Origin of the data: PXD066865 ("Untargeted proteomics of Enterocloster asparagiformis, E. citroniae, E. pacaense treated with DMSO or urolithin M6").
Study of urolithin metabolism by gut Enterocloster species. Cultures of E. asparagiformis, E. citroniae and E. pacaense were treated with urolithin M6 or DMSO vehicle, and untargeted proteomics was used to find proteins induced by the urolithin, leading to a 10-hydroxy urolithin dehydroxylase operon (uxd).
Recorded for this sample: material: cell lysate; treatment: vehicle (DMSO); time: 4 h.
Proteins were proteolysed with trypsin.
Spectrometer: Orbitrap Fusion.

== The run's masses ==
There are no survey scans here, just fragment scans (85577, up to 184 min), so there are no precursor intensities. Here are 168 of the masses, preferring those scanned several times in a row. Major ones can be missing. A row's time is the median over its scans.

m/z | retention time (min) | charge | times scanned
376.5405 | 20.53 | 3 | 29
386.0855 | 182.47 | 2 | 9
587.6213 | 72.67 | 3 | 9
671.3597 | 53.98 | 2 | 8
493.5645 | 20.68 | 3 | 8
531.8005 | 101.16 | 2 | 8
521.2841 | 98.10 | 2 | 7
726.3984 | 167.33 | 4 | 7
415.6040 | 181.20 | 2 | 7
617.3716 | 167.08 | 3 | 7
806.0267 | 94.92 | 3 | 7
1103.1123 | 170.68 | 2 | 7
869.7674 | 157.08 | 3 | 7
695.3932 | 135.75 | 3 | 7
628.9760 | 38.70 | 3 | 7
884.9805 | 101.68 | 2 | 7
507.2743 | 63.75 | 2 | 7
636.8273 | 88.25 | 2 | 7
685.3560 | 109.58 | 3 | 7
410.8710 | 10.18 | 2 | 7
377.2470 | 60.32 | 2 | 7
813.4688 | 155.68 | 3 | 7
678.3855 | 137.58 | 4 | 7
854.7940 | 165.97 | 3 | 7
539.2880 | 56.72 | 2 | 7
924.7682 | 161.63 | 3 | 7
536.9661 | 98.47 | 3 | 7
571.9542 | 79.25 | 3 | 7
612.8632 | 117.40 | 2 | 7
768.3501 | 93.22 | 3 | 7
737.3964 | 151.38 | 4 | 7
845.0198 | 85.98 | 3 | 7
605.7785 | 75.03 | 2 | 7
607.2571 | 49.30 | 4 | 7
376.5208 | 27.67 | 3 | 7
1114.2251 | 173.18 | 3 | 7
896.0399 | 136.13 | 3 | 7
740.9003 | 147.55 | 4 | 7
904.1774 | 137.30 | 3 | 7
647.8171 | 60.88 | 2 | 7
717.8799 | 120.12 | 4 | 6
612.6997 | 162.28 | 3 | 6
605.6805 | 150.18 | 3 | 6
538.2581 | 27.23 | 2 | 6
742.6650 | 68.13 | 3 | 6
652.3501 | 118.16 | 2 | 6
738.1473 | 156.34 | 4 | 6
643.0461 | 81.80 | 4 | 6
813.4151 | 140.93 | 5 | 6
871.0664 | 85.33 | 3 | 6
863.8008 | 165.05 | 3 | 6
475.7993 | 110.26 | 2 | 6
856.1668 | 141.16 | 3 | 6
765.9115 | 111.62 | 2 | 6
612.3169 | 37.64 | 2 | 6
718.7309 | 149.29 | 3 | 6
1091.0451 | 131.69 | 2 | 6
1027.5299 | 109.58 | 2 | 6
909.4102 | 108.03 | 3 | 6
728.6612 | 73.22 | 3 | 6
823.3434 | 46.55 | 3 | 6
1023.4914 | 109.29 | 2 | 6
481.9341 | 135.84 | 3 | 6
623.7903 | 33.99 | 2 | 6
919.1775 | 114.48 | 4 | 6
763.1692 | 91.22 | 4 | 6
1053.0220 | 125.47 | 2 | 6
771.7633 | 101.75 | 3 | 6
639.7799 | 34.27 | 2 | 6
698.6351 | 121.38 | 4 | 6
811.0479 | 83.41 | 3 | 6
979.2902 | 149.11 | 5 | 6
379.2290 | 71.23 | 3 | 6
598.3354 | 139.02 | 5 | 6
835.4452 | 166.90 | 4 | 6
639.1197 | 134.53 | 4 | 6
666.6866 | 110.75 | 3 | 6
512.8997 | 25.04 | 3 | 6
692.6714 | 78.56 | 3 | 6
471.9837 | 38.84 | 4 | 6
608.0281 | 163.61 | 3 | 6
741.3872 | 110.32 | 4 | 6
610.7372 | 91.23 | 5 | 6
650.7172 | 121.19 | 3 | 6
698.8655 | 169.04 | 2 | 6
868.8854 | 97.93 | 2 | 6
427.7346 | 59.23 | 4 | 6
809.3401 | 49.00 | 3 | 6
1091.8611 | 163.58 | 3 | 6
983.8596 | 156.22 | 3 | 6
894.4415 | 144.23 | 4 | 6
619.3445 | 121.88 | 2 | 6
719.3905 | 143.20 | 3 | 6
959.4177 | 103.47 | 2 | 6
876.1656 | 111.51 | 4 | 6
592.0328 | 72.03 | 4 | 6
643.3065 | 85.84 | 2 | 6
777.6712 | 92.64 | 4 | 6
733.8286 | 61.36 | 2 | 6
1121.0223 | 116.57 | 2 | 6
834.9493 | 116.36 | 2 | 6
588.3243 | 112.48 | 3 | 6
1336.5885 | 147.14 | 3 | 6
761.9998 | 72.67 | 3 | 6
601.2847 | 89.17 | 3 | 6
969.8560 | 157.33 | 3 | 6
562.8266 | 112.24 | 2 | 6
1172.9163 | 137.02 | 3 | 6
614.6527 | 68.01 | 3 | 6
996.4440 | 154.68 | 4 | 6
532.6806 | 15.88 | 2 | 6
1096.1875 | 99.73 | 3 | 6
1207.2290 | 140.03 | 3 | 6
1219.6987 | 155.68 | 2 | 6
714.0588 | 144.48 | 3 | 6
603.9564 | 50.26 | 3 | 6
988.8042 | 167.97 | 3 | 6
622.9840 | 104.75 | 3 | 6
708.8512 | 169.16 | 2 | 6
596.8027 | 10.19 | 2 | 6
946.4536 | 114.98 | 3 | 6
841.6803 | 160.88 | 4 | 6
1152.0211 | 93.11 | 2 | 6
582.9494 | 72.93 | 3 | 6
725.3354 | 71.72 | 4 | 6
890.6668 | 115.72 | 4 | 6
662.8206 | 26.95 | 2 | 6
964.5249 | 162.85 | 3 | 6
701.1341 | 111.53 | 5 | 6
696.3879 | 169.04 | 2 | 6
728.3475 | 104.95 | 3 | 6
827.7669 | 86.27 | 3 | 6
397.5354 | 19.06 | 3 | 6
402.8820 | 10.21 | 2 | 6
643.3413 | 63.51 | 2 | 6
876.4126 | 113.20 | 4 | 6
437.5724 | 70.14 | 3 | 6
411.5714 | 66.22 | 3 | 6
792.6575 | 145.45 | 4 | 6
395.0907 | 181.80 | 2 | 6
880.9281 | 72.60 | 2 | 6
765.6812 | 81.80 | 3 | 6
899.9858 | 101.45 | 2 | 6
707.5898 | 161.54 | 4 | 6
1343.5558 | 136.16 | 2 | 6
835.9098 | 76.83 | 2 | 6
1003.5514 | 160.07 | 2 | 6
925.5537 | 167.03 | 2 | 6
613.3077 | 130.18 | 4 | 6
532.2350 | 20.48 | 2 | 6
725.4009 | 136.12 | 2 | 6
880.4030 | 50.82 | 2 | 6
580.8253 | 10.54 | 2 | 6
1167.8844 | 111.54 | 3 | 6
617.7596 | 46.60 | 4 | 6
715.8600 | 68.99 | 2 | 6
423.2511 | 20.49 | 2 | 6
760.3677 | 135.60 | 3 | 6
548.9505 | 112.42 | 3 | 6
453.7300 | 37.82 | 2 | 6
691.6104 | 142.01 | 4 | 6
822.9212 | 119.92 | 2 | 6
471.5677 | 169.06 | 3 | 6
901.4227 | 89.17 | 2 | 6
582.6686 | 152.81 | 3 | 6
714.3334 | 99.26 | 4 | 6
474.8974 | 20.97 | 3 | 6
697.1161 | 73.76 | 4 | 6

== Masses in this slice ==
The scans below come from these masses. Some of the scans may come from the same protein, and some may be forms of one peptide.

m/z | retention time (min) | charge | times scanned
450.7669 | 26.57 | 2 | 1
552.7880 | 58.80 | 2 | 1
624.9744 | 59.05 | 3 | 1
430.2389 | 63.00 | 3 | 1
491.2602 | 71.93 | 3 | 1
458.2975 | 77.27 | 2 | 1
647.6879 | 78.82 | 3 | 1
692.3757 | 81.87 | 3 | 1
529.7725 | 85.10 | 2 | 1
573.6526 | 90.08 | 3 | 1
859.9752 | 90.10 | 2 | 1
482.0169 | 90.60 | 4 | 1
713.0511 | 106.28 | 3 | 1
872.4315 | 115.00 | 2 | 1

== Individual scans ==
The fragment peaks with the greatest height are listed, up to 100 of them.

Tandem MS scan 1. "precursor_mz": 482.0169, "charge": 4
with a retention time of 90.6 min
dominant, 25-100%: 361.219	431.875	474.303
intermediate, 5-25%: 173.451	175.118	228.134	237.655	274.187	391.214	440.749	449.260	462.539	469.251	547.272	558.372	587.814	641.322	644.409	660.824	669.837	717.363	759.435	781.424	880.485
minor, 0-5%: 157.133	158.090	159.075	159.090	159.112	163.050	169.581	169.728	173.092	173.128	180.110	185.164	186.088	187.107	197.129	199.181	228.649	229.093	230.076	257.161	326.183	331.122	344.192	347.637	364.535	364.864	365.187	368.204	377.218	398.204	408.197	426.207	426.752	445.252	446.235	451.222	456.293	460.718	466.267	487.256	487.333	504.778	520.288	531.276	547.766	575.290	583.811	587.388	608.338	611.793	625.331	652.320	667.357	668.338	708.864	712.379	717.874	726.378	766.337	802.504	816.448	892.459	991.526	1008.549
Best match: SDKHSLLVQTGDGILSVR
Conf.: confident
Protein: Methionyl-tRNA formyltransferase (fmt, C0D9B3, [Clostridium] asparagiforme)
Ion assignments: y1-NH3 158.090 | int TG 159.075 | int SV-CO 159.112 | y1 175.118 | int SV 187.107 | int VQ 228.134 | y4-H2O^2 228.649 | int GDG 230.076 | y4^2 237.655 | y2-NH3 257.161 | y2 274.187 | int TGDG 331.122 | y3-NH3 344.192 | y3 361.219 | b7^2 391.214 | b8^2 440.749 | y4-H2O 456.293 | y4 474.303 | b9^2 504.778 | b11-NH3^2 575.290 | b11^2 583.811 | y5 587.388 | b12^2 641.322 | y6 644.409 | b13-H2O^2 660.824 | b6 668.338 | b13^2 669.837 | b14-H2O^2 717.363 | b14-NH3^2 717.874 | b14^2 726.378 | y7 759.435 | b7 781.424 | y8 816.448 | b8 880.485 | b9-NH3 991.526 | b9 1008.549

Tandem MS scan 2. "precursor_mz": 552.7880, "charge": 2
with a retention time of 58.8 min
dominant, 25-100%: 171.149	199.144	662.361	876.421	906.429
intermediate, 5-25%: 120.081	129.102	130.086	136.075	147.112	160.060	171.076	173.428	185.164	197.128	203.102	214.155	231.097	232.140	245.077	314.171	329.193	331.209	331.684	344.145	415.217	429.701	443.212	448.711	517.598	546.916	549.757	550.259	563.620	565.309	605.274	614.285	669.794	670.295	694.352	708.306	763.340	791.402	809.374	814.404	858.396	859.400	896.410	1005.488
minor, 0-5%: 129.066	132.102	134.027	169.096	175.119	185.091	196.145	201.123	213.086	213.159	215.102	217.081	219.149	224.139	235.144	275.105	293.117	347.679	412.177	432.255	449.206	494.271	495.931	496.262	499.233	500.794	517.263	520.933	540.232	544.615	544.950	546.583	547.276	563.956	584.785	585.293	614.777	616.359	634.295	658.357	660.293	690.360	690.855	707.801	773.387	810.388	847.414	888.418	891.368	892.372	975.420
Best match: VVDEPAYVGR
Conf.: confident
Protein: Ribosomal protein uS12 methylthiotransferase RimO (rimO, C0D0N3, [Clostridium] asparagiforme)
Ion assignments: imm Y 136.075 | int PA 169.096 | a2 171.149 | y1 175.119 | b2 199.144 | int VD 215.102 | int DE-CO 217.081 | y2 232.140 | int DE 245.077 | b3 314.171 | y3 331.209 | y6^2 331.684 | int VDE 344.145 | a4 415.217 | b4 443.212 | y4 494.271 | y5 565.309 | y6 662.361 | y7-H2O 773.387 | y7 791.402 | y8-H2O 888.418 | y8 906.429

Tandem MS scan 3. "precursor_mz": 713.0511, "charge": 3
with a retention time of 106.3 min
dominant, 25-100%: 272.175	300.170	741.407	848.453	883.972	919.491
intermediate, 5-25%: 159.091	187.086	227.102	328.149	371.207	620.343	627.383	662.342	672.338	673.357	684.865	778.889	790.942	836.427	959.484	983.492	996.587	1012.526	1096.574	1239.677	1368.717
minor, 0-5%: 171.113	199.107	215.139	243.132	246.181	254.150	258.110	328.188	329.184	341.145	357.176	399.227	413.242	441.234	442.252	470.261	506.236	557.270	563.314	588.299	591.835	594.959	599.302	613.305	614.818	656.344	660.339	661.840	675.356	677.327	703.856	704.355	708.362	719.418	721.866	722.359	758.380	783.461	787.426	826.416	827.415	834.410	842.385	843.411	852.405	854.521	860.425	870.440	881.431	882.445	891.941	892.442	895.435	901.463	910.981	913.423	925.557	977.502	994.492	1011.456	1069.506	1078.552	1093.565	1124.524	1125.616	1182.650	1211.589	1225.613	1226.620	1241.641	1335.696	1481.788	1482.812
Best match: LWAADVLEGGEAAARPGQVVK
Conf.: confident
Protein: Methionyl-tRNA formyltransferase (fmt, C0D9B3, [Clostridium] asparagiforme)
Ion assignments: imm W 159.091 | int LE-CO 215.139 | int LE 243.132 | y2 246.181 | int AAD 258.110 | a2 272.175 | b2 300.170 | int DVL 328.188 | int AADV 357.176 | b3 371.207 | b5 557.270 | y12^2 591.835 | y13^2 620.343 | y6 627.383 | b6 656.344 | y20^3 675.356 | y14^2 684.865 | y15^2 741.407 | y16^2 790.942 | y17^2 848.453 | y8 854.521 | y18^2 883.972 | y19-NH3^2 910.981 | y19^2 919.491 | y9 925.557 | b10-H2O 994.492 | y10 996.587 | y12 1182.650 | y13 1239.677 | y14 1368.717

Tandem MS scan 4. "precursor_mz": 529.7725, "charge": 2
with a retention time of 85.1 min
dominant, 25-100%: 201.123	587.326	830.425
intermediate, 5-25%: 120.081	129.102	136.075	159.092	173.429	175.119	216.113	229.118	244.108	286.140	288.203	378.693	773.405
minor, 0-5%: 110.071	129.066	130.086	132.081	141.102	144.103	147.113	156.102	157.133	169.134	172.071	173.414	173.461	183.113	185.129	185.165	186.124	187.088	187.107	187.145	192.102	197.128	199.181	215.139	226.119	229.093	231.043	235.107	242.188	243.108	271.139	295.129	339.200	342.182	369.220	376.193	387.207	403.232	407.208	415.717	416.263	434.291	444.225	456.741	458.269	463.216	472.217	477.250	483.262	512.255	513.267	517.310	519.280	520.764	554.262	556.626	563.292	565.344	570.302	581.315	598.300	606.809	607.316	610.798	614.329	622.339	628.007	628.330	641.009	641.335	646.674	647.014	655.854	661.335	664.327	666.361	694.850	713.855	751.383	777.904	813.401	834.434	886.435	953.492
Best match: DIGWGNQIR
Conf.: confident
Protein: Peptide chain release factor 2 (prfB, C0CVC7, [Clostridium] asparagiforme)
Ion assignments: imm W 159.092 | int GN 172.071 | y1 175.119 | a2 201.123 | int GW-CO 216.113 | b2 229.118 | int NQ 243.108 | int GW 244.108 | b3 286.140 | y2 288.203 | y6-NH3^2 378.693 | y6^2 387.207 | y7-NH3^2 407.208 | y7^2 415.717 | y3 416.263 | a4 444.225 | b4 472.217 | prec-H2O^2 520.764 | y5-NH3 570.302 | y5 587.326 | y6 773.405 | y7-NH3 813.401 | y7 830.425

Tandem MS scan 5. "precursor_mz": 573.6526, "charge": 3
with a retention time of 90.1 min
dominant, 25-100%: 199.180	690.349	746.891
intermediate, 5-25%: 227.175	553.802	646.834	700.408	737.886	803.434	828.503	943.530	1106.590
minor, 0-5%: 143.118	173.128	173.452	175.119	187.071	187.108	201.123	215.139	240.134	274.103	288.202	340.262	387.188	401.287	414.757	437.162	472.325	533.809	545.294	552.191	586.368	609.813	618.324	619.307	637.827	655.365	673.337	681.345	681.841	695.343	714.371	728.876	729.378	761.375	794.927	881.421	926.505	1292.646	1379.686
Best match: LLLSGEYDKNNAILR
Conf.: confident
Protein: Peptide chain release factor 2 (prfB, C0CVC7, [Clostridium] asparagiforme)
Ion assignments: int LS-CO 173.128 | y1 175.119 | int GE 187.071 | a2 199.180 | int LS 201.123 | b2 227.175 | int SGE 274.103 | y2 288.202 | b3 340.262 | int LSGE 387.188 | y3 401.287 | y7^2 414.757 | y4 472.325 | y9-NH3^2 545.294 | y9^2 553.802 | y5 586.368 | y10-NH3^2 609.813 | y10^2 618.324 | y11-H2O^2 637.827 | y11^2 646.834 | y12-H2O^2 681.345 | y12-NH3^2 681.841 | y12^2 690.349 | y6 700.408 | y13-H2O^2 737.886 | y13^2 746.891 | y14-NH3^2 794.927 | y14^2 803.434 | y7 828.503 | y8-NH3 926.505 | y8 943.530 | y9 1106.590 | y11 1292.646 | y12 1379.686

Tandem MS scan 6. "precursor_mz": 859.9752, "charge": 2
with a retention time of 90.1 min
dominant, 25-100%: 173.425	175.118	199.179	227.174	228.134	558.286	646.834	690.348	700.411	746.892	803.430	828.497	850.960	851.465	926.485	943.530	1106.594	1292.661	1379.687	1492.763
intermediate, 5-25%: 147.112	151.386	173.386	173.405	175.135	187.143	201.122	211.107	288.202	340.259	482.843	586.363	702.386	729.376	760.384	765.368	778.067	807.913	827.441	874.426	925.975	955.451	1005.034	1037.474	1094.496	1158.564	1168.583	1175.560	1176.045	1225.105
Same neutral mass as scan 5, in a different charge state and at about the same time. The peaks in common include that scan's y8, y9, y11, y11^2, y12, y12^2, y13^2 and y14^2.
Best match: LLLSGEYDKNNAILR
Conf.: confident
Protein: Peptide chain release factor 2 (prfB, C0CVC7, [Clostridium] asparagiforme)
Ion assignments: y1 175.118 | a2 199.179 | int LS 201.122 | b2 227.174 | y2 288.202 | b3 340.259 | b10-H2O^2 558.286 | y5 586.363 | y11^2 646.834 | y12^2 690.348 | y6 700.411 | y13^2 746.892 | y14^2 803.430 | y7 828.497 | prec-H2O^2 850.960 | prec-NH3^2 851.465 | y8 943.530 | y9 1106.594 | y11 1292.661 | y12 1379.687 | y13 1492.763

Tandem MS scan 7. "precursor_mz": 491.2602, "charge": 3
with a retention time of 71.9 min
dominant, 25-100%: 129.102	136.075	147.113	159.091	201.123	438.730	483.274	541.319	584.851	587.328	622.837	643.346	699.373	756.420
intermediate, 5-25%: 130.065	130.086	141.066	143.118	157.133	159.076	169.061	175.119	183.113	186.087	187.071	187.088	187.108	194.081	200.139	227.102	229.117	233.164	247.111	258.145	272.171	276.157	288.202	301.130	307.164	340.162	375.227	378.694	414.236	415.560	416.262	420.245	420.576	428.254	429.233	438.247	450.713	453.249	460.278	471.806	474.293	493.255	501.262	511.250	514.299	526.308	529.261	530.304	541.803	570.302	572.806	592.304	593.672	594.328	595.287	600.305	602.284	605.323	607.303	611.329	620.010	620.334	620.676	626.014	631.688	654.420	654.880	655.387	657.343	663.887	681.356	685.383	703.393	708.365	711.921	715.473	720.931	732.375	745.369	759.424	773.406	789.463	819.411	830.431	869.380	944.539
Against scan 4, the neutral mass is about 413.23 Da heavier. Shared peaks include that scan's y1, y2, y3, y5, y6 and y7. Shifted by that mass: scan 4's b3 to 699.373 (b7 here).
Best match: GEVKDIGWGNQIR
Conf.: confident
Protein: Peptide chain release factor 2 (prfB, C0CVC7, [Clostridium] asparagiforme)
Ion assignments: a2 159.076 | imm W 159.091 | b2-H2O 169.061 | y1 175.119 | b2 187.071 | a3 258.145 | y2 288.202 | int GWG 301.130 | y6-NH3^2 378.694 | b4 414.236 | y3 416.262 | b5-H2O 511.250 | b5 529.261 | y4 530.304 | y5-NH3 570.302 | y5 587.328 | y11^2 643.346 | b7-H2O 681.356 | b7 699.373 | y6 773.406 | y7 830.431

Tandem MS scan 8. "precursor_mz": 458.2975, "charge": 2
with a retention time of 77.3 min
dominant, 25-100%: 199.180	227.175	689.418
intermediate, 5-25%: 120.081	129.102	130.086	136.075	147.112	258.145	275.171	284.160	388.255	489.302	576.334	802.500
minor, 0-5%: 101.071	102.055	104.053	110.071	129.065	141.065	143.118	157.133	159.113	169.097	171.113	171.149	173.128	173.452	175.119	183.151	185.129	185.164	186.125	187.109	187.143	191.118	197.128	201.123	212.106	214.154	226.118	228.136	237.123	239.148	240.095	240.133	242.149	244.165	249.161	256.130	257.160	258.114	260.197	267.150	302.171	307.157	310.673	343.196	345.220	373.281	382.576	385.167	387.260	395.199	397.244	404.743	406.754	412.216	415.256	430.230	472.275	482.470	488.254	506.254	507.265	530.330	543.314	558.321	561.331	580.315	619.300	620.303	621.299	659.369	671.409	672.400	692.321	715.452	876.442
Best match: LILSTLQK
Conf.: confident
Protein: Methionyl-tRNA formyltransferase (fmt, C0D9B3, [Clostridium] asparagiforme)
Ion assignments: imm Q 101.071 | y1-H2O 129.102 | y1-NH3 130.086 | y1 147.112 | int LS-CO 173.128 | a2 199.180 | int LS 201.123 | int LQ-CO 214.154 | b2 227.175 | int LQ 242.149 | y2-H2O 257.160 | y2-NH3 258.145 | y2 275.171 | int LST-H2O 284.160 | int LST 302.171 | int TLQ 343.196 | y3 388.255 | int ILST 415.256 | int STLQ 430.230 | y4-NH3 472.275 | y4 489.302 | y5-H2O 558.321 | y5 576.334 | y6-H2O 671.409 | y6 689.418 | y7 802.500

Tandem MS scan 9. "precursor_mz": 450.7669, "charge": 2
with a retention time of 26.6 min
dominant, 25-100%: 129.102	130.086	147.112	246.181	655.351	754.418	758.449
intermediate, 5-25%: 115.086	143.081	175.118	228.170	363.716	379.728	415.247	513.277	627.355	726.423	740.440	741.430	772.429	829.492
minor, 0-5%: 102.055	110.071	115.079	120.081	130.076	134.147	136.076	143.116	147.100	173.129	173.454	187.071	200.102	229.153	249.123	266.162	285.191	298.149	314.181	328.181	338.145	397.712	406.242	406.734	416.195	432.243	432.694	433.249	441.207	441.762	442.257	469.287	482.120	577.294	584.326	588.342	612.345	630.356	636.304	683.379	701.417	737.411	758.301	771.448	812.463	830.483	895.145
Best match: AAGIRGEVK
Conf.: confident
Protein: Peptide chain release factor 2 (prfB, C0CVC7, [Clostridium] asparagiforme)
Ion assignments: imm E 102.055 | a2 115.086 | y1-H2O 129.102 | y1-NH3 130.086 | b2 143.081 | y1 147.112 | int GE 187.071 | b3 200.102 | y2-H2O 228.170 | y2-NH3 229.153 | y2 246.181 | b7^2 328.181 | y7^2 379.728 | y8-H2O^2 406.242 | y8-NH3^2 406.734 | y8^2 415.247 | y4 432.243 | prec-H2O^2 441.762 | prec-NH3^2 442.257 | b5 469.287 | y5 588.342 | a7 627.355 | b7 655.351 | a8 726.423 | y7-H2O 740.440 | y7-NH3 741.430 | b8 754.418 | y7 758.449 | y8-NH3 812.463 | y8 829.492

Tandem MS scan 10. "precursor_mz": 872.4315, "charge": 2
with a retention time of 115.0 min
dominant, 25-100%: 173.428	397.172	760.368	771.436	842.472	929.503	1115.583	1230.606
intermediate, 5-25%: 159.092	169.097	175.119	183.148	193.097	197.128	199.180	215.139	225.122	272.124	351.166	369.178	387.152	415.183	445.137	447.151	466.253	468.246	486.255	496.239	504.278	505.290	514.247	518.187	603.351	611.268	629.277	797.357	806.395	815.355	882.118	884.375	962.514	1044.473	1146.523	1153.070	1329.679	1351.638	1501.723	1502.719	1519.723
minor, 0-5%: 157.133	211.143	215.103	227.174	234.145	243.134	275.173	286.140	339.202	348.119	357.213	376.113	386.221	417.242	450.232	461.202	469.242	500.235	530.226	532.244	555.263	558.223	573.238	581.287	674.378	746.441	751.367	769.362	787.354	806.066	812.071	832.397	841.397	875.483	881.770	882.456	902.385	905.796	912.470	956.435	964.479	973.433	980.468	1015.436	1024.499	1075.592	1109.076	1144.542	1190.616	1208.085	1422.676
Best match: ELGDVDWSAPAVSIER
Conf.: confident
Protein: Methionyl-tRNA formyltransferase (fmt, C0D9B3, [Clostridium] asparagiforme)
Ion assignments: imm W 159.092 | int AP 169.097 | y1 175.119 | int DV 215.103 | a2 215.139 | b2-H2O 225.122 | b2 243.134 | int GDV 272.124 | int LGD 286.140 | int APAV 339.202 | int GDVD 387.152 | b4-H2O 397.172 | b4 415.183 | y3 417.242 | a5 486.255 | b5-H2O 496.239 | y4 504.278 | b5 514.247 | y5 603.351 | b6-H2O 611.268 | b6 629.277 | y6 674.378 | y14^2 751.367 | y7 771.436 | b7 815.355 | y8 842.472 | b8-H2O 884.375 | b8 902.385 | y9-NH3 912.470 | y9 929.503 | b9 973.433 | y10 1115.583 | y11 1230.606 | y12 1329.679 | b14-H2O 1422.676 | y14 1501.723 | y14 M+1 1502.719

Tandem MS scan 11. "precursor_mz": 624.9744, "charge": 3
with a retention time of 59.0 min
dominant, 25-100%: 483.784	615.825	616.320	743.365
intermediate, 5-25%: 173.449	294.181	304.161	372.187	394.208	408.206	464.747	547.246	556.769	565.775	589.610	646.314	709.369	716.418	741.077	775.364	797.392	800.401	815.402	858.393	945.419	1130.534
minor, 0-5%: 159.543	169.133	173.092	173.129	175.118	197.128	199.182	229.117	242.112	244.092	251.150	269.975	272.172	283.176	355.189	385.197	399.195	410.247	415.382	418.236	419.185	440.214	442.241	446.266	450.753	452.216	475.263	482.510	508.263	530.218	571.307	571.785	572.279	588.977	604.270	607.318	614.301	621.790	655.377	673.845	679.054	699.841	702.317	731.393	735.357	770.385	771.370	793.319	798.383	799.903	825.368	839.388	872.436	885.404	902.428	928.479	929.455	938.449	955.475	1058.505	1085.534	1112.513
Best match: YKDHGTIISDPVQDER
Conf.: confident
Protein: Transcriptional regulator, AsnC family (CLOSTASPAR_06750, C0DBU3, [Clostridium] asparagiforme)
Ion assignments: y1 175.118 | y2 304.161 | y6^2 372.187 | b7-H2O^2 399.195 | b7^2 408.206 | y3 419.185 | int DPVQ 440.214 | b8^2 464.747 | b9^2 508.263 | y4-NH3 530.218 | y4 547.246 | b10-H2O^2 556.769 | b10^2 565.775 | b11^2 614.301 | y5 646.314 | b6 702.317 | y6 743.365 | b7-H2O 797.392 | b7-NH3 798.383 | b7 815.402 | y7 858.393 | b8 928.479 | y8 945.419 | y9 1058.505 | b10 1130.534

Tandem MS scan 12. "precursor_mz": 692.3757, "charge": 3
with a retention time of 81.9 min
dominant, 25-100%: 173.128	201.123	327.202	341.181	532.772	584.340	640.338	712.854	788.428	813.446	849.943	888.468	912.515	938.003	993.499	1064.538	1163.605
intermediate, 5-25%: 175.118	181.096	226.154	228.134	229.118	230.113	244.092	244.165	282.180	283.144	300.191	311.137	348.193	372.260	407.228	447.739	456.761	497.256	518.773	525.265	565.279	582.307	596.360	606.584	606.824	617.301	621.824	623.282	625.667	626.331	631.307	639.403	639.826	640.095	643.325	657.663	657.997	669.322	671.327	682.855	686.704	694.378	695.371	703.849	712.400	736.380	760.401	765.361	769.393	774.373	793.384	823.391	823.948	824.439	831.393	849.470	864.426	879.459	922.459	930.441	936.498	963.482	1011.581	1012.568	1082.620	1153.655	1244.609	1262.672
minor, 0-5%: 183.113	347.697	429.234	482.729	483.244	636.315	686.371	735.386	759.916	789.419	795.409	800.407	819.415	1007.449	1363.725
Best match: SLVEAGHEVAAVVTQPDKPK
Conf.: confident
Protein: Methionyl-tRNA formyltransferase (fmt, C0D9B3, [Clostridium] asparagiforme)
Ion assignments: a2 173.128 | b2-H2O 183.113 | b2 201.123 | y2-H2O 226.154 | int VE 229.118 | int TQ 230.113 | y2 244.165 | b3-H2O 282.180 | b3 300.191 | int PDK 341.181 | y6-H2O^2 347.697 | y6-NH3^2 348.193 | y3 372.260 | y7^2 407.228 | b4 429.234 | y8^2 456.761 | b10^2 497.256 | b11^2 532.772 | b12^2 582.307 | y5 584.340 | y18^3 625.667 | prec-H2O^3 686.371 | prec-NH3^3 686.704 | y6-NH3 695.371 | y6 712.400 | y14^2 759.916 | y15^2 788.428 | y7 813.446 | b8 823.391 | y16^2 823.948 | y17-H2O^2 879.459 | y17^2 888.468 | y8 912.515 | b9 922.459 | y18^2 938.003 | b10 993.499 | y9 1011.581 | b11 1064.538 | y10 1082.620 | y11 1153.655 | b12 1163.605 | b13 1262.672 | b14 1363.725

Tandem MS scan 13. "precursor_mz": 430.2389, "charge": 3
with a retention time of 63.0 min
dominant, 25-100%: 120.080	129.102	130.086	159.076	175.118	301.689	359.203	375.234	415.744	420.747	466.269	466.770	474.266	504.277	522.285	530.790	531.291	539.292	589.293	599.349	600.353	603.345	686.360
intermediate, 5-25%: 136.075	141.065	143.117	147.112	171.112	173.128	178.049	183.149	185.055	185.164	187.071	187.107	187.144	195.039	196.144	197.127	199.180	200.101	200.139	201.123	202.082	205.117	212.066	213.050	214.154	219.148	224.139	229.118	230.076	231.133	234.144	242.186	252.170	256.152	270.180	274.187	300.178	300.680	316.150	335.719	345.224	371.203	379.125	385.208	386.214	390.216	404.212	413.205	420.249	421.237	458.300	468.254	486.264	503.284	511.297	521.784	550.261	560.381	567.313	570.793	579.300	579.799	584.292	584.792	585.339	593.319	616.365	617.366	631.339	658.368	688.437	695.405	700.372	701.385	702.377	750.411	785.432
Best match: VRDPAFVETVR
Conf.: confident
Protein: Methionyl-tRNA formyltransferase (fmt, C0D9B3, [Clostridium] asparagiforme)
Ion assignments: b2-NH3^2 120.080 | y1 175.118 | y2 274.187 | b3 371.203 | y3 375.234 | b4 468.254 | y4-H2O 486.264 | y4 504.277 | a5 511.297 | b5 539.292 | y5-H2O 585.339 | y5 603.345 | a6 658.368 | b6 686.360 | y6 750.411 | b7 785.432

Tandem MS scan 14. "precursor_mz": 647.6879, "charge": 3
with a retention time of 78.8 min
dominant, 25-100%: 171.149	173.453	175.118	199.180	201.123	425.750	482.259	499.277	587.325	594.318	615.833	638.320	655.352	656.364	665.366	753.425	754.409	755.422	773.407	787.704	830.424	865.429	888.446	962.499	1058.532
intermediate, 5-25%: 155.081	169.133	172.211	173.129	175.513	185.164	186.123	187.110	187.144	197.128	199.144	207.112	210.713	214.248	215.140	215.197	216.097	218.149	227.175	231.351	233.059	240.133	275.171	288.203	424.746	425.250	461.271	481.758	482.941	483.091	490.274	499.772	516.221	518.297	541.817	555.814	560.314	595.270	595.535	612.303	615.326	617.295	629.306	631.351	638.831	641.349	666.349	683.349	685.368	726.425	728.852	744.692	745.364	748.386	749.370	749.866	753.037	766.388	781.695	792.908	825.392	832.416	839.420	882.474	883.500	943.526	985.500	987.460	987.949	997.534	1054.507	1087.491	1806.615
Best match: AAGIRGEVKDIGWGNQIR with an M+1 precursor
Conf.: confident
Protein: Peptide chain release factor 2 (prfB, C0CVC7, [Clostridium] asparagiforme)
Ion assignments: y1 175.118 | y2 288.203 | b10-H2O^2 490.274 | b10^2 499.277 | b11^2 555.814 | y5 587.325 | b7-NH3 638.320 | prec-H2O^3 641.349 | b7 655.352 | a8 726.425 | b8 754.409 | y6 773.407 | y7 830.424 | y8 943.526 | b10 997.534 | y9 1058.532

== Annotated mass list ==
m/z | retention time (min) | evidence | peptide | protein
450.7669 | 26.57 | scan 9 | AAGIRGEVK | prfB
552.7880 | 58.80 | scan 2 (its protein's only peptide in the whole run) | VVDEPAYVGR | rimO (rests on one peptide)
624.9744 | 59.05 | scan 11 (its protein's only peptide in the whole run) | YKDHGTIISDPVQDER | Transcriptional regulator, AsnC family (C0DBU3) (rests on one peptide)
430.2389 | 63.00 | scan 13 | VRDPAFVETVR | fmt
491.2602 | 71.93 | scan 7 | GEVKDIGWGNQIR | prfB
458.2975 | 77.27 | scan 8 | LILSTLQK | fmt
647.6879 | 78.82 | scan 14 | AAGIRGEVKDIGWGNQIR with an M+1 precursor | prfB
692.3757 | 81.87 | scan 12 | SLVEAGHEVAAVVTQPDKPK | fmt
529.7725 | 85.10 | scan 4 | DIGWGNQIR | prfB
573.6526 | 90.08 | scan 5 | LLLSGEYDKNNAILR | prfB
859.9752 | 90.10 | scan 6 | LLLSGEYDKNNAILR | prfB
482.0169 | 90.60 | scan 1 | SDKHSLLVQTGDGILSVR | fmt
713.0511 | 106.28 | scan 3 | LWAADVLEGGEAAARPGQVVK | fmt
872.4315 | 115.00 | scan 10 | ELGDVDWSAPAVSIER | fmt

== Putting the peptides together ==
- Scans 1, 3, 8, 10, 12 and 13: 6 peptides of Methionyl-tRNA formyltransferase (fmt, C0D9B3, [Clostridium] asparagiforme). These scans cover residues 18-37, 65-75, 175-182, 207-222 and 244-282 of its 316 residues.
- Scans 4, 5, 6, 7, 9 and 14: 5 peptides of Peptide chain release factor 2 (prfB, C0CVC7, [Clostridium] asparagiforme). These scans cover residues 77-91 and 267-284 of its 338 residues.